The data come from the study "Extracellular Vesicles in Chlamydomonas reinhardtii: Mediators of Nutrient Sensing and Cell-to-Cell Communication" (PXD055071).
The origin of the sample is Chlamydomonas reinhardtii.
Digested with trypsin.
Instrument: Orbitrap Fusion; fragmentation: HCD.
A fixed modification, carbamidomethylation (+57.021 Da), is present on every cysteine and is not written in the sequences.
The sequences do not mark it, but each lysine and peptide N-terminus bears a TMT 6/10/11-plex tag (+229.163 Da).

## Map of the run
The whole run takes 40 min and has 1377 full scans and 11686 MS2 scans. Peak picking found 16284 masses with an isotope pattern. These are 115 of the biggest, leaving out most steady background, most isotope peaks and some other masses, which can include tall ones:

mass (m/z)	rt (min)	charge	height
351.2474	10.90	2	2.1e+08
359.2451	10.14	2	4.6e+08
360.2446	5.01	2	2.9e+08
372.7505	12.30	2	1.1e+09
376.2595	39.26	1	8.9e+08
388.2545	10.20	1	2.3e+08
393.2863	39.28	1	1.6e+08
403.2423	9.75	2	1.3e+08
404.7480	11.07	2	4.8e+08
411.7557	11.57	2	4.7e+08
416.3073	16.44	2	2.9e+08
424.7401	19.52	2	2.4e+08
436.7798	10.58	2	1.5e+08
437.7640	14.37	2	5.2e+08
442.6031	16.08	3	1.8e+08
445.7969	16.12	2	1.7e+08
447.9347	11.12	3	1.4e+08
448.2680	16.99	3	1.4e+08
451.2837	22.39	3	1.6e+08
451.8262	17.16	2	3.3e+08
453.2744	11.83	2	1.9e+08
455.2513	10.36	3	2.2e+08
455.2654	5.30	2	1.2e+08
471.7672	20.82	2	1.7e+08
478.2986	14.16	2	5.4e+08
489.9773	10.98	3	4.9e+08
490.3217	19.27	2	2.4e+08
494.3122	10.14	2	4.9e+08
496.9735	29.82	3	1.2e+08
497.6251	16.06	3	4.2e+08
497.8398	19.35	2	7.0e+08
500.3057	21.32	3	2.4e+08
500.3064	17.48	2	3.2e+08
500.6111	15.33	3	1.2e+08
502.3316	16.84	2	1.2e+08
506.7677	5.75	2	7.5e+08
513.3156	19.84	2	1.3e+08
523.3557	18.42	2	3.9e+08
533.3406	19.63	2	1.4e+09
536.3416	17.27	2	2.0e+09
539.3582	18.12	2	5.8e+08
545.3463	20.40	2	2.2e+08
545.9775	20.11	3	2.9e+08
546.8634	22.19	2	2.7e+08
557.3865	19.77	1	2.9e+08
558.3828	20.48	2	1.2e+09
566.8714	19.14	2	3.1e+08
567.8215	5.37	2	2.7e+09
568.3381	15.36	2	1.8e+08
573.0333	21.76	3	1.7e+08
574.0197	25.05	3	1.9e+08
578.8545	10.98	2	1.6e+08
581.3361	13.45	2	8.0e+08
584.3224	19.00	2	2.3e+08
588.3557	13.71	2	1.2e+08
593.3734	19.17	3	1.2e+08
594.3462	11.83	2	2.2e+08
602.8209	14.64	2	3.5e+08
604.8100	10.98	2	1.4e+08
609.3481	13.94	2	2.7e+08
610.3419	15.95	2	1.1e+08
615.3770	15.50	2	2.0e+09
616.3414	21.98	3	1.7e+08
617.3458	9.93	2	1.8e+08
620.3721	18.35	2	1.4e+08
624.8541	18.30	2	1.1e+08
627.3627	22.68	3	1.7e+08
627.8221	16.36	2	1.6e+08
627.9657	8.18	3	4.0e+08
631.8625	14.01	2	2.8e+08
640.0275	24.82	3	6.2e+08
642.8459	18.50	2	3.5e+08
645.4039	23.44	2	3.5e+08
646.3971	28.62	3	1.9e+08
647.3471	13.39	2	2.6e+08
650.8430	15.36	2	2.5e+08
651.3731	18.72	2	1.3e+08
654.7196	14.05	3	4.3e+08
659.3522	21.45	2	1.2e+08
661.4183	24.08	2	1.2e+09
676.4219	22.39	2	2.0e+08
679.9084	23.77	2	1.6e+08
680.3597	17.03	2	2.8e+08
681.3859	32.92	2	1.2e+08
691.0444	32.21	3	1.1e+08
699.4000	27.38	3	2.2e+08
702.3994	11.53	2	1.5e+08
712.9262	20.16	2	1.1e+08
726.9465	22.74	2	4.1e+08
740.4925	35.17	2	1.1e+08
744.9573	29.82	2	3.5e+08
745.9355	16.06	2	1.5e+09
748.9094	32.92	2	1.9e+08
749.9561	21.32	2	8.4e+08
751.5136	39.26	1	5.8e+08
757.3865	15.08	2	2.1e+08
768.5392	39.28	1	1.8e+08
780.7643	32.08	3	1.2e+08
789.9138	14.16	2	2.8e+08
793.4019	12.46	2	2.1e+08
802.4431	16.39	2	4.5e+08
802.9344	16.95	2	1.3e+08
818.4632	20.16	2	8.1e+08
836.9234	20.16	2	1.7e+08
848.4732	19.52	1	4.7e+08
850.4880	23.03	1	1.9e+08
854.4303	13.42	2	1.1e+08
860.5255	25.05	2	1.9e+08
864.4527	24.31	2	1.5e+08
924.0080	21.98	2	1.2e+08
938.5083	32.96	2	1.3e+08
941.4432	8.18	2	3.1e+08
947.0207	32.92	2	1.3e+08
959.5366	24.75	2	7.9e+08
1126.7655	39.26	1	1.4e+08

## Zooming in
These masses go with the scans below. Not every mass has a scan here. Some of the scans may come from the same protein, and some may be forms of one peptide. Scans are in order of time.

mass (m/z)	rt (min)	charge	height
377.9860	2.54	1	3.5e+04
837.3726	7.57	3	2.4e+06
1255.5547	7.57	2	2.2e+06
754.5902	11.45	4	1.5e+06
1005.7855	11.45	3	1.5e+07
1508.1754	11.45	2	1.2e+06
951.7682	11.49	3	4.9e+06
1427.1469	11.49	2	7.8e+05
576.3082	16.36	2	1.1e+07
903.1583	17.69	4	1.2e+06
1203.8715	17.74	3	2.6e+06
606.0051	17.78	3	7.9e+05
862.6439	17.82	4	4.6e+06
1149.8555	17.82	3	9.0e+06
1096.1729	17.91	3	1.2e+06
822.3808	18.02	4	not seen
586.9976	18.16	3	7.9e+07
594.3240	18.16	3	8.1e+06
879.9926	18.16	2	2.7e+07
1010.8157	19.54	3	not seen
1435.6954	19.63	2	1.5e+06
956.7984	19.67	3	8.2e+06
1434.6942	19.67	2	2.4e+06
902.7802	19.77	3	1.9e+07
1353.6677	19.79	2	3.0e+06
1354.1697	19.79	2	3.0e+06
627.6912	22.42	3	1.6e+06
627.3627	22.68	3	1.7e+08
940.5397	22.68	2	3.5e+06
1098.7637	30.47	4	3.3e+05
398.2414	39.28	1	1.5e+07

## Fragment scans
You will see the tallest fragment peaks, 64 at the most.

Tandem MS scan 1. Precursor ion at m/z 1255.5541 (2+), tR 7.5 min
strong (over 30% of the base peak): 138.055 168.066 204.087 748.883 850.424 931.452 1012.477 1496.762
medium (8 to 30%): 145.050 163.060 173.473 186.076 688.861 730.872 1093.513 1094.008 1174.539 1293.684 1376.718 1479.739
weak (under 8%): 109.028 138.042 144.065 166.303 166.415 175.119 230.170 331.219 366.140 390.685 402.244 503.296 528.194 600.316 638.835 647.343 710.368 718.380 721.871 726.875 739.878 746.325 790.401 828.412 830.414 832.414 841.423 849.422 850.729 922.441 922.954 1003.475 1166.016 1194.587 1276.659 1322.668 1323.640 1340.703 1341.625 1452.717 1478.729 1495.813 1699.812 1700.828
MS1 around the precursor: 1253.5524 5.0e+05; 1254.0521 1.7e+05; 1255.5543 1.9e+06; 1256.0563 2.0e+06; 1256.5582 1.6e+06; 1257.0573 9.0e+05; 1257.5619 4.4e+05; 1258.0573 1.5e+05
Proposed peptide: TN(+1216.42)MTNTVQR, 90%
Source protein: Polycystin cation channel PKD1/PKD2 domain-containing protein (CHLRE_17g715300v5, A0A2K3CPX6)
Annotated peaks:
138.055 → HexNAc fragment oxonium
144.065 → HexNAc fragment oxonium
168.066 → HexNAc-2H2O oxonium
175.119 → y1
186.076 → HexNAc-H2O oxonium
204.087 → HexNAc oxonium
230.170 → cleaved tag
331.219 → b1
366.140 → HexHexNAc oxonium
402.244 → y3
503.296 → y4
528.194 → Hex2HexNAc oxonium
600.316 → y5-NH3
647.343 → Y0 2+
718.380 → y6
748.883 → Y1 2+
832.414 → y7-NH3
849.422 → y7
850.424 → Y2 2+
931.452 → Y3 2+
1012.477 → Y4 2+
1093.513 → Y5 2+
1094.008 → Y5 2+ 13C
1293.684 → Y0
1496.762 → Y1
1699.812 → Y2
1700.828 → Y2 13C

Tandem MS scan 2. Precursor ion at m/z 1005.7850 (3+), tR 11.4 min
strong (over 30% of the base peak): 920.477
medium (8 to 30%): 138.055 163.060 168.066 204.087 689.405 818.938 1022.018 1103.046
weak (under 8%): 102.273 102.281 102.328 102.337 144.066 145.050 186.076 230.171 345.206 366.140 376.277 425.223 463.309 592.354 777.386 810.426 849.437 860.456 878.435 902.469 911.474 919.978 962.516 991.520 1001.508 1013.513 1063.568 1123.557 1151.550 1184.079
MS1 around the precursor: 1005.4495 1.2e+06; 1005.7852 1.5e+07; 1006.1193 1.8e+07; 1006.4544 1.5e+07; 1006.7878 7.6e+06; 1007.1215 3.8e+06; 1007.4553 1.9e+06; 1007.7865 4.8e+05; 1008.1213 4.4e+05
Proposed peptide: TN(+1378.48)ETLCPESK, 90%
Source protein: Polycystin cation channel PKD1/PKD2 domain-containing protein (CHLRE_17g715300v5, A0A2K3CPX6)
Annotated peaks:
138.055 → HexNAc fragment oxonium
144.066 → HexNAc fragment oxonium
168.066 → HexNAc-2H2O oxonium
186.076 → HexNAc-H2O oxonium
204.087 → HexNAc oxonium
230.171 → cleaved tag
345.206 → y4 2+
366.140 → HexHexNAc oxonium
376.277 → y1
425.223 → y5 2+
463.309 → y2
592.354 → y3
689.405 → y4
818.938 → Y0 2+
849.437 → y5
920.477 → Y1 2+
962.516 → y6
1022.018 → Y2 2+
1063.568 → y7
1103.046 → Y3 2+
1184.079 → Y4 2+

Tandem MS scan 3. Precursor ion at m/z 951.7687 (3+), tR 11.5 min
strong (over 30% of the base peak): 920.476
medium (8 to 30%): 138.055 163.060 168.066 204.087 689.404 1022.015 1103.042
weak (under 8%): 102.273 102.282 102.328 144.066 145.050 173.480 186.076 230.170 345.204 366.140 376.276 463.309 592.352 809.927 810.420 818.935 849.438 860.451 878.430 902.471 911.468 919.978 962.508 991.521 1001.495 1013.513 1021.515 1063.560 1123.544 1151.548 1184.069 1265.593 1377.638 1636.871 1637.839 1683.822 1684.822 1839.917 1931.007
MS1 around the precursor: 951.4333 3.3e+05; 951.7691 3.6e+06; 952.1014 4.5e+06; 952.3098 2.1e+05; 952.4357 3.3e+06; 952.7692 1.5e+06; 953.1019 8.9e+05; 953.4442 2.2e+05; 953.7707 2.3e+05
Proposed peptide: TN(+1216.42)ETLCPESK, 90%
Source protein: Polycystin cation channel PKD1/PKD2 domain-containing protein (CHLRE_17g715300v5, A0A2K3CPX6)
Annotated peaks:
138.055 → HexNAc fragment oxonium
144.066 → HexNAc fragment oxonium
168.066 → HexNAc-2H2O oxonium
186.076 → HexNAc-H2O oxonium
204.087 → HexNAc oxonium
230.170 → cleaved tag
345.204 → y4 2+
366.140 → HexHexNAc oxonium
376.276 → y1
463.309 → y2
592.352 → y3
689.404 → y4
818.935 → Y0 2+
849.438 → y5
920.476 → Y1 2+
962.508 → y6
1022.015 → Y2 2+
1063.560 → y7
1103.042 → Y3 2+
1184.069 → Y4 2+
1636.871 → Y0
1839.917 → Y1

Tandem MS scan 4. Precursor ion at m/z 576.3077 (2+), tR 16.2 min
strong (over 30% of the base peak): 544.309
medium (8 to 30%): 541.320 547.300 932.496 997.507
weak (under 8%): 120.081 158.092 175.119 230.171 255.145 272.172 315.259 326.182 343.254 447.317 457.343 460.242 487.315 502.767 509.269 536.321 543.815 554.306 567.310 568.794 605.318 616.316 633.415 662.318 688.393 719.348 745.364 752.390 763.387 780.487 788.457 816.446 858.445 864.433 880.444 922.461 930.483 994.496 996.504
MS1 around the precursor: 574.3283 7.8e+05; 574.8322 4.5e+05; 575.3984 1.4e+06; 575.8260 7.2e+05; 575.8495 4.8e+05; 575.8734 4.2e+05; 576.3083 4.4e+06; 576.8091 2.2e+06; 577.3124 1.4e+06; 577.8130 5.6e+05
Proposed peptide: LM(+15.99)DFQPR, 99%
Source protein: Polycystin cation channel PKD1/PKD2 domain-containing protein (CHLRE_17g715300v5, A0A2K3CPX6)
Annotated peaks:
120.081 → immonium F
158.092 → y1-NH3
175.119 → y1
230.171 → cleaved tag
255.145 → y2-NH3
272.172 → y2
315.259 → a1
343.254 → b1
541.320 → b3-CH4SO
544.309 → parent-CH4SO 2+
547.300 → y4
605.318 → b3
745.364 → y6-CH4SO
752.390 → b4
816.446 → b5-CH4SO
880.444 → b5

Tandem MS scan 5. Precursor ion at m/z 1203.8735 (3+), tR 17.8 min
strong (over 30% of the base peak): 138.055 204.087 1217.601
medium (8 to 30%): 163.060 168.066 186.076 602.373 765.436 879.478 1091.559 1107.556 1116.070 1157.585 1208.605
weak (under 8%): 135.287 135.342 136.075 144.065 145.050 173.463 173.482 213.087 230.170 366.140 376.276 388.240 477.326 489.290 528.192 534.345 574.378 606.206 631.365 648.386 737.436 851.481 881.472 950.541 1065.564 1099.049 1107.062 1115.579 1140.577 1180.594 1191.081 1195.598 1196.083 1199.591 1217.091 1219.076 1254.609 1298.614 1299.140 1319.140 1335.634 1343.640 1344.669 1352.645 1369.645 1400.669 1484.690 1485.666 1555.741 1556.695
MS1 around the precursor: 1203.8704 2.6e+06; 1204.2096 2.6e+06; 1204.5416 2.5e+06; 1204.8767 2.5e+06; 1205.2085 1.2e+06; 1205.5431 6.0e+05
Proposed peptide: GTTLYNPDYDDVN(+1378.48)GTK, 90%
Source protein: Polycystin cation channel PKD1/PKD2 domain-containing protein (CHLRE_17g715300v5, A0A2K3CPX6)
Annotated peaks:
136.075 → immonium Y
138.055 → HexNAc fragment oxonium
144.065 → HexNAc fragment oxonium
168.066 → HexNAc-2H2O oxonium
186.076 → HexNAc-H2O oxonium
204.087 → HexNAc oxonium
213.087 → internal-PD
230.170 → cleaved tag
366.140 → HexHexNAc oxonium
376.276 → y1
388.240 → b2
477.326 → y2
489.290 → b3
528.192 → Hex2HexNAc oxonium
534.345 → y3
574.378 → a4
602.373 → b4
606.206 → internal-PDYDD
631.365 → y4-NH3
648.386 → y4
737.436 → a5
765.436 → b5
851.481 → a6
879.478 → b6
1091.559 → b8
1116.070 → Y0 2+
1140.577 → y8
1217.601 → Y1 2+
1254.609 → b9
1319.140 → Y2 2+
1335.634 → y10-NH3
1352.645 → y10
1369.645 → b10
1484.690 → b11

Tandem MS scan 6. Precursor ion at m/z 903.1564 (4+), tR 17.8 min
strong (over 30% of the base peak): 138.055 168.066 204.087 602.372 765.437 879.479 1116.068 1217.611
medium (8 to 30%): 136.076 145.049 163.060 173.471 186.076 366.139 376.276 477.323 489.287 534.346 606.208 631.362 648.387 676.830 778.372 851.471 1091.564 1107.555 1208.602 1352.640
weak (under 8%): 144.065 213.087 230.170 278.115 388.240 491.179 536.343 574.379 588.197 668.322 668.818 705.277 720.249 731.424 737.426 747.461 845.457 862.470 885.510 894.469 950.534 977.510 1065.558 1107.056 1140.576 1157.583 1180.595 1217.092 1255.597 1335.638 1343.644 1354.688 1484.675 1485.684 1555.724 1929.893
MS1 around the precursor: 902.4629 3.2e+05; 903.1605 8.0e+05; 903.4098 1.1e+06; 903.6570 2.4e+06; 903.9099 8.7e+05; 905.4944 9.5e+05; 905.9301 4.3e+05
Proposed peptide: GTTLYNPDYDDVN(+1378.48)GTK, 90%
Source protein: Polycystin cation channel PKD1/PKD2 domain-containing protein (CHLRE_17g715300v5, A0A2K3CPX6)
Annotated peaks:
136.076 → immonium Y
138.055 → HexNAc fragment oxonium
144.065 → HexNAc fragment oxonium
168.066 → HexNAc-2H2O oxonium
186.076 → HexNAc-H2O oxonium
204.087 → HexNAc oxonium
213.087 → internal-PD
230.170 → cleaved tag
278.115 → internal-YN
366.139 → HexHexNAc oxonium
376.276 → y1
388.240 → b2
477.323 → y2
489.287 → b3
491.179 → internal-PDYD
534.346 → y3
574.379 → a4
602.372 → b4
606.208 → internal-PDYDD
631.362 → y4-NH3
648.387 → y4
668.322 → y10-NH3 2+
668.818 → y10-NH3 2+ 13C
676.830 → y10 2+
705.277 → internal-PDYDDV
747.461 → y5
765.437 → b5
845.457 → y6-NH3
879.479 → b6
977.510 → y7
1091.564 → b8
1116.068 → Y0 2+
1140.576 → y8
1217.611 → Y1 2+
1255.597 → y9
1335.638 → y10-NH3
1352.640 → y10
1484.675 → b11
1485.684 → b11 13C

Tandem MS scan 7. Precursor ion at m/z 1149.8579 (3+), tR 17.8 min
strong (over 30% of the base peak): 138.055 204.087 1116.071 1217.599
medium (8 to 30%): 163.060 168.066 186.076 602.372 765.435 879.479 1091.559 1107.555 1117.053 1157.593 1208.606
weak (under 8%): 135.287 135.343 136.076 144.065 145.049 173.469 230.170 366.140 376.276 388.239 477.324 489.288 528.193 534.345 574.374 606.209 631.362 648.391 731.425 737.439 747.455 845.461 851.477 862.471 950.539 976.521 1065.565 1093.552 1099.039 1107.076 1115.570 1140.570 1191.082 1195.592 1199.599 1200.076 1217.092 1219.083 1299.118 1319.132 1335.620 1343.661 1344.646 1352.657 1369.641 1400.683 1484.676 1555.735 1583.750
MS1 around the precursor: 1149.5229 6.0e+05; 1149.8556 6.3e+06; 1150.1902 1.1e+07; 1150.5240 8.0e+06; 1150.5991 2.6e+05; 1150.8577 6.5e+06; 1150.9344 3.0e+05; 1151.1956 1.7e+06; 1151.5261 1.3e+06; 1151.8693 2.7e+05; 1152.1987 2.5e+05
Proposed peptide: GTTLYNPDYDDVN(+1216.42)GTK, 90%
Source protein: Polycystin cation channel PKD1/PKD2 domain-containing protein (CHLRE_17g715300v5, A0A2K3CPX6)
Annotated peaks:
136.076 → immonium Y
138.055 → HexNAc fragment oxonium
144.065 → HexNAc fragment oxonium
168.066 → HexNAc-2H2O oxonium
186.076 → HexNAc-H2O oxonium
204.087 → HexNAc oxonium
230.170 → cleaved tag
366.140 → HexHexNAc oxonium
376.276 → y1
388.239 → b2
477.324 → y2
489.288 → b3
528.193 → Hex2HexNAc oxonium
534.345 → y3
574.374 → a4
602.372 → b4
606.209 → internal-PDYDD
631.362 → y4-NH3
648.391 → y4
737.439 → a5
747.455 → y5
765.435 → b5
845.461 → y6-NH3
879.479 → b6
1091.559 → b8
1116.071 → Y0 2+
1140.570 → y8
1217.599 → Y1 2+
1335.620 → y10-NH3
1352.657 → y10
1369.641 → b10
1484.676 → b11
1583.750 → b12

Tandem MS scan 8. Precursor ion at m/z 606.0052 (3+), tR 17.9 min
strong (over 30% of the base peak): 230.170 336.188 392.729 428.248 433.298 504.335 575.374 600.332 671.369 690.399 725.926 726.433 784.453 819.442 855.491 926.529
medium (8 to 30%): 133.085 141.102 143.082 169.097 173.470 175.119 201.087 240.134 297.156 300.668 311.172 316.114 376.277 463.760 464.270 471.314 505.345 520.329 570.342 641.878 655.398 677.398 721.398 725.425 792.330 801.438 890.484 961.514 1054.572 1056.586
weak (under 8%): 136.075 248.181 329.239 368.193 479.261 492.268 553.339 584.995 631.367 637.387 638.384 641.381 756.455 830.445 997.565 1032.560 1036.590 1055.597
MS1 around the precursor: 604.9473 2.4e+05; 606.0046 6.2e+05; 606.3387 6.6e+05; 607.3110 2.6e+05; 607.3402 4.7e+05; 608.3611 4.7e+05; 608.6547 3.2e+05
Proposed peptide: none found

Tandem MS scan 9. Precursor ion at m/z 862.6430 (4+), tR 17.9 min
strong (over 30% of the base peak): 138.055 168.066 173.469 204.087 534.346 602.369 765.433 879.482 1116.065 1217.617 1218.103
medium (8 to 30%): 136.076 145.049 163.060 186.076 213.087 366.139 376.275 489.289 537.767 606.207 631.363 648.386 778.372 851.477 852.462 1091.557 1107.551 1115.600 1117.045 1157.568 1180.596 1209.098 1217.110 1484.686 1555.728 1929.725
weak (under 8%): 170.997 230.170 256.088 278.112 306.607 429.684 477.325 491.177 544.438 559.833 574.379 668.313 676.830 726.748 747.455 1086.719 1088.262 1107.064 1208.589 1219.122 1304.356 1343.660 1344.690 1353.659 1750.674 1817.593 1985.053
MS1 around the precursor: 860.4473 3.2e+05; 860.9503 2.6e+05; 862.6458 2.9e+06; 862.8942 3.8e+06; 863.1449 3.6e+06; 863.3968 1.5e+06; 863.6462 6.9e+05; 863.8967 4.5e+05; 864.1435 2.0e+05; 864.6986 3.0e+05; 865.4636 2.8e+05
Proposed peptide: GTTLYNPDYDDVN(+1216.42)GTK, 90%
Source protein: Polycystin cation channel PKD1/PKD2 domain-containing protein (CHLRE_17g715300v5, A0A2K3CPX6)
Annotated peaks:
136.076 → immonium Y
138.055 → HexNAc fragment oxonium
168.066 → HexNAc-2H2O oxonium
186.076 → HexNAc-H2O oxonium
204.087 → HexNAc oxonium
213.087 → internal-PD
230.170 → cleaved tag
278.112 → internal-YN
366.139 → HexHexNAc oxonium
376.275 → y1
477.325 → y2
489.289 → b3
491.177 → internal-PDYD
534.346 → y3
574.379 → a4
602.369 → b4
606.207 → internal-PDYDD
631.363 → y4-NH3
648.386 → y4
668.313 → y10-NH3 2+
676.830 → y10 2+
747.455 → y5
765.433 → b5
851.477 → a6
879.482 → b6
1091.557 → b8
1116.065 → Y0 2+
1217.617 → Y1 2+
1484.686 → b11

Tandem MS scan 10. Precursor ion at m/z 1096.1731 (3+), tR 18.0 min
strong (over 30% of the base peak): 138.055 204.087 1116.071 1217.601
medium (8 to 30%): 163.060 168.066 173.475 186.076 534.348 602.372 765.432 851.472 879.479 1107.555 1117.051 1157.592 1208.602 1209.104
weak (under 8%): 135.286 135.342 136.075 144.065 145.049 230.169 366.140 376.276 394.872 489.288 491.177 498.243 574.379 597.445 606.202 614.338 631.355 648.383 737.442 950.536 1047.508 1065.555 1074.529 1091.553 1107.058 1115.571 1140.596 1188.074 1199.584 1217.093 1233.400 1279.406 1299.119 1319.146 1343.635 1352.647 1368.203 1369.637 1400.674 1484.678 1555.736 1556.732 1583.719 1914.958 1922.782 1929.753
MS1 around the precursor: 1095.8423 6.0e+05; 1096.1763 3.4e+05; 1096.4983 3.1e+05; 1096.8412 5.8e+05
Proposed peptide: GTTLYNPDYDDVN(+1054.37)GTK selected as M+1, 90%
Source protein: Polycystin cation channel PKD1/PKD2 domain-containing protein (CHLRE_17g715300v5, A0A2K3CPX6)
Annotated peaks:
136.075 → immonium Y
138.055 → HexNAc fragment oxonium
144.065 → HexNAc fragment oxonium
168.066 → HexNAc-2H2O oxonium
186.076 → HexNAc-H2O oxonium
204.087 → HexNAc oxonium
230.169 → cleaved tag
366.140 → HexHexNAc oxonium
376.276 → y1
489.288 → b3
491.177 → internal-PDYD
534.348 → y3
574.379 → a4
602.372 → b4
606.202 → internal-PDYDD
631.355 → y4-NH3
648.383 → y4
737.442 → a5
765.432 → b5
879.479 → b6
1074.529 → b8-NH3
1091.553 → b8
1116.071 → Y0 2+
1140.596 → y8
1217.601 → Y1 2+
1319.146 → Y2 2+
1352.647 → y10
1369.637 → b10
1484.678 → b11
1583.719 → b12

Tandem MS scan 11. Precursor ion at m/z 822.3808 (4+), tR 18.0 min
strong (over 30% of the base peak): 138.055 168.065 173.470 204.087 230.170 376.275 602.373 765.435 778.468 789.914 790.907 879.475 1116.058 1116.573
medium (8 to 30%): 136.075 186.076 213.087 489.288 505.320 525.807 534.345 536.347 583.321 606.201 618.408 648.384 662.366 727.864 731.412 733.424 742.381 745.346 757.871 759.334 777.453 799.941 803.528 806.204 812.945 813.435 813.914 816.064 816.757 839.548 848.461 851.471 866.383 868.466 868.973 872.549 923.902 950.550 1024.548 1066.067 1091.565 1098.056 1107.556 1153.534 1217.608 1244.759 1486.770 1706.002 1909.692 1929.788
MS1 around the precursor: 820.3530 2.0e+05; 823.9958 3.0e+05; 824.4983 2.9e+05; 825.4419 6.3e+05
Proposed peptide: GTTLYNPDYDDVN(+1054.37)GTK selected as M+1, 90%
Source protein: Polycystin cation channel PKD1/PKD2 domain-containing protein (CHLRE_17g715300v5, A0A2K3CPX6)
Annotated peaks:
136.075 → immonium Y
138.055 → HexNAc fragment oxonium
168.065 → HexNAc-2H2O oxonium
186.076 → HexNAc-H2O oxonium
204.087 → HexNAc oxonium
230.170 → cleaved tag
376.275 → y1
489.288 → b3
534.345 → y3
602.373 → b4
606.201 → internal-PDYDD
648.384 → y4
765.435 → b5
879.475 → b6
1091.565 → b8
1116.058 → Y0 2+
1217.608 → Y1 2+

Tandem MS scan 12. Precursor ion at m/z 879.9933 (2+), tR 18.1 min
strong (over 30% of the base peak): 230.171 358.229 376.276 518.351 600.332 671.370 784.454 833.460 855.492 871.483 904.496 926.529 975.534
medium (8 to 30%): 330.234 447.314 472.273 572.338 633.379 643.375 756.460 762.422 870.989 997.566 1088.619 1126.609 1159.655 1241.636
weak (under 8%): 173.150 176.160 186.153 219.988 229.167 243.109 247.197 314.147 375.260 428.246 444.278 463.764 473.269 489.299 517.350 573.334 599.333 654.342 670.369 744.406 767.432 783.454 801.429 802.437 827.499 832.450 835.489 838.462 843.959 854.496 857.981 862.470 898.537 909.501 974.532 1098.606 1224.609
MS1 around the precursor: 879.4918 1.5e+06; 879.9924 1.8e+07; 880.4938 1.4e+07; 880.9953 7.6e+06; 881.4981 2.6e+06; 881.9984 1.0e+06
Proposed peptide: QNQALAAAEDAAK, 99%
Source protein: Polycystin cation channel PKD1/PKD2 domain-containing protein (CHLRE_17g715300v5, A0A2K3CPX6)
Annotated peaks:
230.171 → cleaved tag
243.109 → internal-NQ
314.147 → internal-NQA
330.234 → a1
358.229 → b1
376.276 → y1
444.278 → a2
447.314 → y2
472.273 → b2
518.351 → y3
572.338 → a3
600.332 → b3
633.379 → y4
643.375 → a4
654.342 → b4-NH3
671.370 → b4
744.406 → y5-H2O
756.460 → a5
762.422 → y5
767.432 → b5-NH3
784.454 → b5
827.499 → a6
833.460 → y6
838.462 → b6-NH3
855.492 → b6
870.989 → parent-H2O 2+
871.483 → parent-NH3 2+
898.537 → a7
904.496 → y7
909.501 → b7-NH3
926.529 → b7
975.534 → y8
997.566 → b8
1088.619 → y9
1098.606 → a9
1126.609 → b9
1159.655 → y10
1224.609 → b10-NH3
1241.636 → b10

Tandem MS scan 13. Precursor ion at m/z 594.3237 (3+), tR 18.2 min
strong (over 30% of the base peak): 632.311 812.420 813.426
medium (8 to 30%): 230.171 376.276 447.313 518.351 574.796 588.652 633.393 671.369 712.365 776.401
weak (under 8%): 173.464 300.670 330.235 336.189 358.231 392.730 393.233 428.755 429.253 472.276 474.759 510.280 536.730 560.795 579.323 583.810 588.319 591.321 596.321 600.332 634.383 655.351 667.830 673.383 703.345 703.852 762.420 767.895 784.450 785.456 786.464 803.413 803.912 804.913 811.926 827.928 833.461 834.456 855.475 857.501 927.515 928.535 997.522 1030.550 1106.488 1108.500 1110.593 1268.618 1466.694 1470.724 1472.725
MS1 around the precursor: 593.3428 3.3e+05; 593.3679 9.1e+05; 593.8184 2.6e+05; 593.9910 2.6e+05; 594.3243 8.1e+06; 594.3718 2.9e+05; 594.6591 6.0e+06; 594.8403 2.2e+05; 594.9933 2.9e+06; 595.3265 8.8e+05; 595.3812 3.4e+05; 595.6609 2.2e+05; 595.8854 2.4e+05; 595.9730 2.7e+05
Proposed peptide: not identified

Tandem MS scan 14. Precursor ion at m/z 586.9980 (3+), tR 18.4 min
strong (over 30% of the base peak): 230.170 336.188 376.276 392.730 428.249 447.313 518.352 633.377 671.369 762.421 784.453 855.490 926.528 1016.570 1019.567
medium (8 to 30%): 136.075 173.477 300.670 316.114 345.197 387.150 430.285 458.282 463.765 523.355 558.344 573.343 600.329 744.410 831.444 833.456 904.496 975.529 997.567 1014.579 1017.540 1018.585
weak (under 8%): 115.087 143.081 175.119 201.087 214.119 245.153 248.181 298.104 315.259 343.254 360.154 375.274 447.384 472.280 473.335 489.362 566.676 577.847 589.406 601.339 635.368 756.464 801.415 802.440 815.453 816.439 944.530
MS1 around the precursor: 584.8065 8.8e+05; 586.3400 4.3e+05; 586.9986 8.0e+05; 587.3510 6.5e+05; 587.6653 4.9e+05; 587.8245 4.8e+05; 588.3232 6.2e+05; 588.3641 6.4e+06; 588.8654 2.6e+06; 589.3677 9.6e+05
Same neutral mass as scan 12, at another charge and at about the same time. Shared peaks include that scan's y1, y2, y3, y4, y5, y6, y7 and y8.
Proposed peptide: QNQALAAAEDAAK, 99%
Source protein: Polycystin cation channel PKD1/PKD2 domain-containing protein (CHLRE_17g715300v5, A0A2K3CPX6)
Annotated peaks:
115.087 → internal-AA-CO
143.081 → internal-AA
201.087 → internal-AE
214.119 → internal-AAA
230.170 → cleaved tag
298.104 → internal-AED-H2O
316.114 → internal-AED
376.276 → y1
387.150 → internal-AAED
430.285 → y2-NH3
447.313 → y2
518.352 → y3
600.329 → b3
633.377 → y4
671.369 → b4
744.410 → y5-H2O
756.464 → a5
762.421 → y5
784.453 → b5
815.453 → y6-H2O
816.439 → y6-NH3
833.456 → y6
855.490 → b6
904.496 → y7
926.528 → b7
975.529 → y8
997.567 → b8

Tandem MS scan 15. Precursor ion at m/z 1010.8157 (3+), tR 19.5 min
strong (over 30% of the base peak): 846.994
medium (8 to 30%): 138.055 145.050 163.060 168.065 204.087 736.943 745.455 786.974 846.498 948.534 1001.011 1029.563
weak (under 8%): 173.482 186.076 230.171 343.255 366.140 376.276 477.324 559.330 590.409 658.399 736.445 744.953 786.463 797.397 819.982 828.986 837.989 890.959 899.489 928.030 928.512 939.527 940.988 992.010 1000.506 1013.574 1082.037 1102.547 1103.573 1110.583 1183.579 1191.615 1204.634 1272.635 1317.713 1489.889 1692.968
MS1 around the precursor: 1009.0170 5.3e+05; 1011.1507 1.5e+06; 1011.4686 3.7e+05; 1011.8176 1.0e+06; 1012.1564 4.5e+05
Proposed peptide: LSEVQN(+1540.53)LTK, 90%
Source protein: Polycystin cation channel PKD1/PKD2 domain-containing protein (CHLRE_17g715300v5, A0A2K3CPX6)
Annotated peaks:
138.055 → HexNAc fragment oxonium
168.065 → HexNAc-2H2O oxonium
186.076 → HexNAc-H2O oxonium
204.087 → HexNAc oxonium
230.171 → cleaved tag
343.255 → b1
366.140 → HexHexNAc oxonium
376.276 → y1
477.324 → y2
559.330 → b3
590.409 → y3
658.399 → b4
745.455 → Y0 2+
786.463 → b5
846.994 → Y1 2+
948.534 → Y2 2+
1029.563 → Y3 2+
1110.583 → Y4 2+
1191.615 → Y5 2+
1489.889 → Y0
1692.968 → Y1

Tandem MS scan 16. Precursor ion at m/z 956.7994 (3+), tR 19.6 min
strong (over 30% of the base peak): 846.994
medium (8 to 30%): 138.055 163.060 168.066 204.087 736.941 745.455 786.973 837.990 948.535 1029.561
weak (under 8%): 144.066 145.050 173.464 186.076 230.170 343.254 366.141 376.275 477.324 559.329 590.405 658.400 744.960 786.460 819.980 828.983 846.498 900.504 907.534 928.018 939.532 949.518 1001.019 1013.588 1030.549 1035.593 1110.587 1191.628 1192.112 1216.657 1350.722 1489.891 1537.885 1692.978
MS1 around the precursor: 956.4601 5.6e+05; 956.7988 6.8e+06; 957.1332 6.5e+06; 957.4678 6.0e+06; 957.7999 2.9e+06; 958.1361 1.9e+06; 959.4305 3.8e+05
Proposed peptide: LSEVQN(+1378.48)LTK, 90%
Source protein: Polycystin cation channel PKD1/PKD2 domain-containing protein (CHLRE_17g715300v5, A0A2K3CPX6)
Annotated peaks:
138.055 → HexNAc fragment oxonium
144.066 → HexNAc fragment oxonium
168.066 → HexNAc-2H2O oxonium
186.076 → HexNAc-H2O oxonium
204.087 → HexNAc oxonium
230.170 → cleaved tag
343.254 → b1
366.141 → HexHexNAc oxonium
376.275 → y1
477.324 → y2
559.329 → b3
590.405 → y3
658.400 → b4
745.455 → Y0 2+
786.460 → b5
846.994 → Y1 2+
900.504 → b6
948.535 → Y2 2+
1013.588 → b7
1029.561 → Y3 2+
1110.587 → Y4 2+
1191.628 → Y5 2+
1489.891 → Y0
1692.978 → Y1

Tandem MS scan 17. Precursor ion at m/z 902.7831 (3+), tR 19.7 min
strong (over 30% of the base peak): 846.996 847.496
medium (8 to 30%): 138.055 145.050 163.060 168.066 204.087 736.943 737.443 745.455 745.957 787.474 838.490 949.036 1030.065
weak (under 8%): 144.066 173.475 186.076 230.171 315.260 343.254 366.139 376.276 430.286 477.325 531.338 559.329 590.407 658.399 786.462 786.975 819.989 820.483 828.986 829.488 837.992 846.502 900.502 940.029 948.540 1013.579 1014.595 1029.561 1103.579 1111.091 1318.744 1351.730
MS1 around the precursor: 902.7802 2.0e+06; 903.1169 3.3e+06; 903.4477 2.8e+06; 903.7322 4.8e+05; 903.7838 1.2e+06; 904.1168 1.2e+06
Proposed peptide: LSEVQN(+1216.42)LTK, 90%
Source protein: Polycystin cation channel PKD1/PKD2 domain-containing protein (CHLRE_17g715300v5, A0A2K3CPX6)
Annotated peaks:
138.055 → HexNAc fragment oxonium
144.066 → HexNAc fragment oxonium
168.066 → HexNAc-2H2O oxonium
186.076 → HexNAc-H2O oxonium
204.087 → HexNAc oxonium
230.171 → cleaved tag
315.260 → a1
343.254 → b1
366.139 → HexHexNAc oxonium
376.276 → y1
430.286 → b2
477.325 → y2
531.338 → a3
559.329 → b3
590.407 → y3
658.399 → b4
745.455 → Y0 2+
745.957 → Y0 2+ 13C
786.462 → b5
846.996 → Y1 2+
900.502 → b6
948.540 → Y2 2+
1013.579 → b7
1029.561 → Y3 2+

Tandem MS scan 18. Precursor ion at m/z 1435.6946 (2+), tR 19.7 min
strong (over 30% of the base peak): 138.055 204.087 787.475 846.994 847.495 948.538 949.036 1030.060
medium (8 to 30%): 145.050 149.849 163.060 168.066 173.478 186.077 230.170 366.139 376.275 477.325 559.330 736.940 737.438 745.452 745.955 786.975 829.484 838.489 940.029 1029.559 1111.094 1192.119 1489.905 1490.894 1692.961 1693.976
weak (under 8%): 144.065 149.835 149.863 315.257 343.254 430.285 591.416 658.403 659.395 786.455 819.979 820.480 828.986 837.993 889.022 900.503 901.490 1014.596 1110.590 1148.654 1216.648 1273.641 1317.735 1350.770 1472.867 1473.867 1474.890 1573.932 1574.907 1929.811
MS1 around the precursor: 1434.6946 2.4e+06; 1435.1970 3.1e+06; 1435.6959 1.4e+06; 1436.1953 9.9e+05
Proposed peptide: LSEVQN(+1378.48)LTK selected as M+2, 90%
Source protein: Polycystin cation channel PKD1/PKD2 domain-containing protein (CHLRE_17g715300v5, A0A2K3CPX6)
Annotated peaks:
138.055 → HexNAc fragment oxonium
144.065 → HexNAc fragment oxonium
168.066 → HexNAc-2H2O oxonium
186.077 → HexNAc-H2O oxonium
204.087 → HexNAc oxonium
230.170 → cleaved tag
315.257 → a1
343.254 → b1
366.139 → HexHexNAc oxonium
376.275 → y1
430.285 → b2
477.325 → y2
559.330 → b3
658.403 → b4
745.452 → Y0 2+
745.955 → Y0 2+ 13C
786.455 → b5
846.994 → Y1 2+
847.495 → Y1 2+ 13C
900.503 → b6
948.538 → Y2 2+
949.036 → Y2 2+ 13C
1029.559 → Y3 2+
1030.060 → Y3 2+ 13C
1110.590 → Y4 2+
1111.094 → Y4 2+ 13C
1489.905 → Y0
1692.961 → Y1
1693.976 → Y1 13C

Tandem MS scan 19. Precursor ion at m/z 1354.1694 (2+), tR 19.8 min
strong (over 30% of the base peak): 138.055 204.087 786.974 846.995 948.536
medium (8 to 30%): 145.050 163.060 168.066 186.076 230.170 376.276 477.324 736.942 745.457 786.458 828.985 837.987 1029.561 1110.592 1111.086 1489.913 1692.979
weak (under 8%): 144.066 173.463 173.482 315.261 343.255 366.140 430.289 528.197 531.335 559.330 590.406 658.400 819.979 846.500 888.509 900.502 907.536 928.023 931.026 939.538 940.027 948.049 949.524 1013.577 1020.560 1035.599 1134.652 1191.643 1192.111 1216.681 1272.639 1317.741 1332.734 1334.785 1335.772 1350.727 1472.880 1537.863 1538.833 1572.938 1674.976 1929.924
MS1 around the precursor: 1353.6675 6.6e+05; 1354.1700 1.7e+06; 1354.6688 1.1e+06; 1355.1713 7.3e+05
Proposed peptide: LSEVQN(+1216.42)LTK selected as M+1, 90%
Source protein: Polycystin cation channel PKD1/PKD2 domain-containing protein (CHLRE_17g715300v5, A0A2K3CPX6)
Annotated peaks:
138.055 → HexNAc fragment oxonium
144.066 → HexNAc fragment oxonium
168.066 → HexNAc-2H2O oxonium
186.076 → HexNAc-H2O oxonium
204.087 → HexNAc oxonium
230.170 → cleaved tag
315.261 → a1
343.255 → b1
366.140 → HexHexNAc oxonium
376.276 → y1
430.289 → b2
477.324 → y2
528.197 → Hex2HexNAc oxonium
531.335 → a3
559.330 → b3
590.406 → y3
658.400 → b4
745.457 → Y0 2+
786.458 → b5
846.995 → Y1 2+
900.502 → b6
948.536 → Y2 2+
1013.577 → b7
1029.561 → Y3 2+
1110.592 → Y4 2+
1111.086 → Y4 2+ 13C
1489.913 → Y0
1692.979 → Y1

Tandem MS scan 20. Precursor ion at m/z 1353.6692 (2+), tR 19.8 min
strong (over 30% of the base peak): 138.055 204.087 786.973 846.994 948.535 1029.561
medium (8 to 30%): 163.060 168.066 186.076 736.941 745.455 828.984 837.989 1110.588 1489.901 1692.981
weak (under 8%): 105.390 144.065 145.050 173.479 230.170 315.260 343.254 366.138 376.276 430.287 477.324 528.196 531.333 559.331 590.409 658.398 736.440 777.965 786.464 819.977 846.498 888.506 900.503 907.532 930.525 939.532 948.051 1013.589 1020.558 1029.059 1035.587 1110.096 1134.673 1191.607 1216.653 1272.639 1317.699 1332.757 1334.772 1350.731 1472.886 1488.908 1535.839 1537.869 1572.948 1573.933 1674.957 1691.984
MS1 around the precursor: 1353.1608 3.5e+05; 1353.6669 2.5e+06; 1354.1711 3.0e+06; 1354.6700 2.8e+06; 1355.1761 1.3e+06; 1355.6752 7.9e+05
Proposed peptide: LSEVQN(+1216.42)LTK, 90%
Source protein: Polycystin cation channel PKD1/PKD2 domain-containing protein (CHLRE_17g715300v5, A0A2K3CPX6)
Annotated peaks:
138.055 → HexNAc fragment oxonium
144.065 → HexNAc fragment oxonium
168.066 → HexNAc-2H2O oxonium
186.076 → HexNAc-H2O oxonium
204.087 → HexNAc oxonium
230.170 → cleaved tag
315.260 → a1
343.254 → b1
366.138 → HexHexNAc oxonium
376.276 → y1
430.287 → b2
477.324 → y2
528.196 → Hex2HexNAc oxonium
531.333 → a3
559.331 → b3
590.409 → y3
658.398 → b4
745.455 → Y0 2+
786.464 → b5
846.994 → Y1 2+
900.503 → b6
948.535 → Y2 2+
1013.589 → b7
1029.561 → Y3 2+
1110.588 → Y4 2+
1191.607 → Y5 2+
1489.901 → Y0
1692.981 → Y1

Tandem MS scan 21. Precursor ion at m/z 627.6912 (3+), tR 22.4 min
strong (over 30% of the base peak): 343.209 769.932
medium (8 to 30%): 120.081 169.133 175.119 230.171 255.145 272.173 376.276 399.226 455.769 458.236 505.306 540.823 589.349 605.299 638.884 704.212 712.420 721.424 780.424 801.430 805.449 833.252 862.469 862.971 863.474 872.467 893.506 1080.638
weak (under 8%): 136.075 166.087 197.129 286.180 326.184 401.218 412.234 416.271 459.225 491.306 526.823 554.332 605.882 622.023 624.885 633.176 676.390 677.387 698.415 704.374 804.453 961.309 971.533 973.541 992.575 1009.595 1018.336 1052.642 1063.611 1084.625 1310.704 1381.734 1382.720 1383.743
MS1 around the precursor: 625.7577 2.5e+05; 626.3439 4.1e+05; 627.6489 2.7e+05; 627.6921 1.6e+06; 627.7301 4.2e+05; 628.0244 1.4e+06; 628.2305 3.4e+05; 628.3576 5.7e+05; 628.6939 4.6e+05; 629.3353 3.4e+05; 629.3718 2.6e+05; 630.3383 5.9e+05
Proposed peptide: ANRPELVAPVFN(+0.98)APR, 99%
Source protein: Polycystin cation channel PKD1/PKD2 domain-containing protein (CHLRE_17g715300v5, A0A2K3CPX6)
Annotated peaks:
120.081 → immonium F
169.133 → internal-PV-CO
175.119 → y1
197.129 → internal-PV
230.171 → cleaved tag
255.145 → y2-NH3
272.173 → y2
286.180 → b3 2+
326.184 → y3-NH3
343.209 → y3
399.226 → b5 2+
401.218 → y7 2+
455.769 → b6 2+
458.236 → y4
459.225 → internal-PVFN(+0.98)
505.306 → b7 2+
540.823 → b8 2+
589.349 → b9 2+
638.884 → b10 2+
704.374 → y6
712.420 → b11 2+
769.932 → b12 2+
780.424 → b5-NH3
801.430 → y7
805.449 → b13 2+
872.467 → y8
893.506 → b6-NH3
971.533 → y9
992.575 → b7-NH3
1009.595 → b7
1052.642 → a8
1063.611 → b8-NH3
1080.638 → b8
1084.625 → y10
1310.704 → y12

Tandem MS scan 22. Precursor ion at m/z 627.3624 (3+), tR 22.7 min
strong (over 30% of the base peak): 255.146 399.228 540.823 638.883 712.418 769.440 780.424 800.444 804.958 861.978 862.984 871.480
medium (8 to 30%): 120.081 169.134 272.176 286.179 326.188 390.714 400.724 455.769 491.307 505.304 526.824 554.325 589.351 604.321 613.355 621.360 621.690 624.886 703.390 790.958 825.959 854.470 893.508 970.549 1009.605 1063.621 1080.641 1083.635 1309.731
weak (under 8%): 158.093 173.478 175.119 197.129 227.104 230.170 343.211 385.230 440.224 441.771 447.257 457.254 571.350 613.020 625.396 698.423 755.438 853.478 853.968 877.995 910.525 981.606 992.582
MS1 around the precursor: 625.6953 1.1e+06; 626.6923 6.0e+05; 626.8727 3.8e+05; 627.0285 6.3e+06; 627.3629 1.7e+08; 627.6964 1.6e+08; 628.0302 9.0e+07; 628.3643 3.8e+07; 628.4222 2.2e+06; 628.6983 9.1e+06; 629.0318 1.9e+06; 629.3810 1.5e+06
Compared with scan 21, this peptide measures about 0.99 Da lighter. The peaks in common include scan 21's b8, b8 2+, b9 2+, b10 2+, b11 2+, y1, y2 and y3. Shifted by that mass, divided by the ion's charge: that scan's b12 2+ to 769.440, b13 2+ to 804.958, y4 to 457.254, y6 to 703.390, y7 to 800.444.
Proposed peptide: ANRPELVAPVFNAPR, 99%
Source protein: Polycystin cation channel PKD1/PKD2 domain-containing protein (CHLRE_17g715300v5, A0A2K3CPX6)
Annotated peaks:
120.081 → immonium F
158.093 → y1-NH3
169.134 → internal-PV-CO
175.119 → y1
197.129 → internal-PV
227.104 → internal-PE
230.170 → cleaved tag
255.146 → y2-NH3
272.176 → y2
286.179 → b3 2+
343.211 → y3
390.714 → b5-NH3 2+
399.228 → b5 2+
400.724 → y7 2+
440.224 → y4-NH3
447.257 → b6-NH3 2+
455.769 → b6 2+
457.254 → y4
505.304 → b7 2+
540.823 → b8 2+
554.325 → b3-NH3
571.350 → b3
589.351 → b9 2+
604.321 → y5
621.360 → parent-H2O 3+
621.690 → parent-NH3 3+
638.883 → b10 2+
703.390 → y6
712.418 → b11 2+
769.440 → b12 2+
780.424 → b5-NH3
800.444 → y7
804.958 → b13 2+
853.478 → b14 2+
871.480 → y8
893.508 → b6-NH3
910.525 → b6
970.549 → y9
981.606 → a7
992.582 → b7-NH3
1009.605 → b7
1063.621 → b8-NH3
1080.641 → b8
1083.635 → y10
1309.731 → y12

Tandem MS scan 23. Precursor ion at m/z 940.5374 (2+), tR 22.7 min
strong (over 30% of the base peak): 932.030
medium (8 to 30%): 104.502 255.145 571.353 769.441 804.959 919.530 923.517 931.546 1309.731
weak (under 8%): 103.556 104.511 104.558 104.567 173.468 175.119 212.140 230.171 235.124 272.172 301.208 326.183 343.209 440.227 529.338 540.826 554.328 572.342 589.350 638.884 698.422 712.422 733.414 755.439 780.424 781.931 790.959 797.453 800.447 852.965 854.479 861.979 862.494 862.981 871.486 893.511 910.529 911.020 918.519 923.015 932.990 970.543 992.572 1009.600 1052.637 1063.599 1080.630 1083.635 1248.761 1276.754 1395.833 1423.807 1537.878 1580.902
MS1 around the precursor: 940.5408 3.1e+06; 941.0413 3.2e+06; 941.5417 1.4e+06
Same neutral mass as scan 22, in a different charge state and at about the same time. Recurring here: that scan's y1, y2, y3, y7, y8, y9, y10 and y12.
Proposed peptide: ANRPELVAPVFNAPR, 99%
Source protein: Polycystin cation channel PKD1/PKD2 domain-containing protein (CHLRE_17g715300v5, A0A2K3CPX6)
Annotated peaks:
175.119 → y1
230.171 → cleaved tag
255.145 → y2-NH3
272.172 → y2
301.208 → b1
326.183 → y3-NH3
343.209 → y3
440.227 → y4-NH3
540.826 → b8 2+
554.328 → b3-NH3
571.353 → b3
589.350 → b9 2+
638.884 → b10 2+
712.422 → b11 2+
733.414 → y13 2+
769.441 → b12 2+
780.424 → b5-NH3
781.931 → y14-NH3 2+
797.453 → b5
800.447 → y7
804.959 → b13 2+
871.486 → y8
893.511 → b6-NH3
910.529 → b6
931.546 → parent-H2O 2+
932.030 → parent-NH3 2+
970.543 → y9
992.572 → b7-NH3
1009.600 → b7
1052.637 → a8
1063.599 → b8-NH3
1080.630 → b8
1083.635 → y10
1248.761 → a10
1276.754 → b10
1309.731 → y12
1537.878 → b12

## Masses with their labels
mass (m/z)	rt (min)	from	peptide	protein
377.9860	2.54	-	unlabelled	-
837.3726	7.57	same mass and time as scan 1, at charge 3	TN(+1216.42)MTNTVQR	Polycystin cation channel PKD1/PKD2 domain-containing protein (A0A2K3CPX6)
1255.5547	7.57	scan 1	TN(+1216.42)MTNTVQR	Polycystin cation channel PKD1/PKD2 domain-containing protein (A0A2K3CPX6)
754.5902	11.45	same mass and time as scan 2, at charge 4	TN(+1378.48)ETLCPESK	Polycystin cation channel PKD1/PKD2 domain-containing protein (A0A2K3CPX6)
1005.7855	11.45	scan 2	TN(+1378.48)ETLCPESK	Polycystin cation channel PKD1/PKD2 domain-containing protein (A0A2K3CPX6)
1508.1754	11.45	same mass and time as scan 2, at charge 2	TN(+1378.48)ETLCPESK	Polycystin cation channel PKD1/PKD2 domain-containing protein (A0A2K3CPX6)
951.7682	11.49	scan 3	TN(+1216.42)ETLCPESK	Polycystin cation channel PKD1/PKD2 domain-containing protein (A0A2K3CPX6)
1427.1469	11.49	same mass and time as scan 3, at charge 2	TN(+1216.42)ETLCPESK	Polycystin cation channel PKD1/PKD2 domain-containing protein (A0A2K3CPX6)
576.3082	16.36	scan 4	LM(+15.99)DFQPR	Polycystin cation channel PKD1/PKD2 domain-containing protein (A0A2K3CPX6)
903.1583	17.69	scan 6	GTTLYNPDYDDVN(+1378.48)GTK	Polycystin cation channel PKD1/PKD2 domain-containing protein (A0A2K3CPX6)
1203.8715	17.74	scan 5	GTTLYNPDYDDVN(+1378.48)GTK	Polycystin cation channel PKD1/PKD2 domain-containing protein (A0A2K3CPX6)
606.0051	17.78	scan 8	unlabelled	-
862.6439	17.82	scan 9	GTTLYNPDYDDVN(+1216.42)GTK	Polycystin cation channel PKD1/PKD2 domain-containing protein (A0A2K3CPX6)
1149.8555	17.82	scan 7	GTTLYNPDYDDVN(+1216.42)GTK	Polycystin cation channel PKD1/PKD2 domain-containing protein (A0A2K3CPX6)
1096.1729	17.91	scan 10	GTTLYNPDYDDVN(+1054.37)GTK selected as M+1	Polycystin cation channel PKD1/PKD2 domain-containing protein (A0A2K3CPX6)
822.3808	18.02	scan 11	GTTLYNPDYDDVN(+1054.37)GTK selected as M+1	Polycystin cation channel PKD1/PKD2 domain-containing protein (A0A2K3CPX6)
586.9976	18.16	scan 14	QNQALAAAEDAAK	Polycystin cation channel PKD1/PKD2 domain-containing protein (A0A2K3CPX6)
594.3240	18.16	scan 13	unlabelled	-
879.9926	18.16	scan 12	QNQALAAAEDAAK	Polycystin cation channel PKD1/PKD2 domain-containing protein (A0A2K3CPX6)
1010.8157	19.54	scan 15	LSEVQN(+1540.53)LTK	Polycystin cation channel PKD1/PKD2 domain-containing protein (A0A2K3CPX6)
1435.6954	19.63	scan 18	LSEVQN(+1378.48)LTK selected as M+2	Polycystin cation channel PKD1/PKD2 domain-containing protein (A0A2K3CPX6)
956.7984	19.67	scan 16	LSEVQN(+1378.48)LTK	Polycystin cation channel PKD1/PKD2 domain-containing protein (A0A2K3CPX6)
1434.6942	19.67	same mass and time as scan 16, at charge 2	LSEVQN(+1378.48)LTK	Polycystin cation channel PKD1/PKD2 domain-containing protein (A0A2K3CPX6)
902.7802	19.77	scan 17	LSEVQN(+1216.42)LTK	Polycystin cation channel PKD1/PKD2 domain-containing protein (A0A2K3CPX6)
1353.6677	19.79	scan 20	LSEVQN(+1216.42)LTK	Polycystin cation channel PKD1/PKD2 domain-containing protein (A0A2K3CPX6)
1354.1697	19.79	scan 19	LSEVQN(+1216.42)LTK selected as M+1	Polycystin cation channel PKD1/PKD2 domain-containing protein (A0A2K3CPX6)
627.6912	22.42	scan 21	ANRPELVAPVFN(+0.98)APR	Polycystin cation channel PKD1/PKD2 domain-containing protein (A0A2K3CPX6)
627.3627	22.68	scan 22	ANRPELVAPVFNAPR	Polycystin cation channel PKD1/PKD2 domain-containing protein (A0A2K3CPX6)
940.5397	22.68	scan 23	ANRPELVAPVFNAPR	Polycystin cation channel PKD1/PKD2 domain-containing protein (A0A2K3CPX6)
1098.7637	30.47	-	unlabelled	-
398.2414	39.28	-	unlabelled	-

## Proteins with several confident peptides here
- Scans 1, 2, 3, 4, 5, 6, 7, 9, 10, 11, 12, 14, 15, 16, 17, 18, 19, 20, 21, 22 and 23: 7 peptides of Polycystin cation channel PKD1/PKD2 domain-containing protein (CHLRE_17g715300v5, A0A2K3CPX6). These scans cover residues 155-163, 440-448, 480-494, 850-862, 976-985, 1011-1026 and 1300-1306 of its 1644 residues.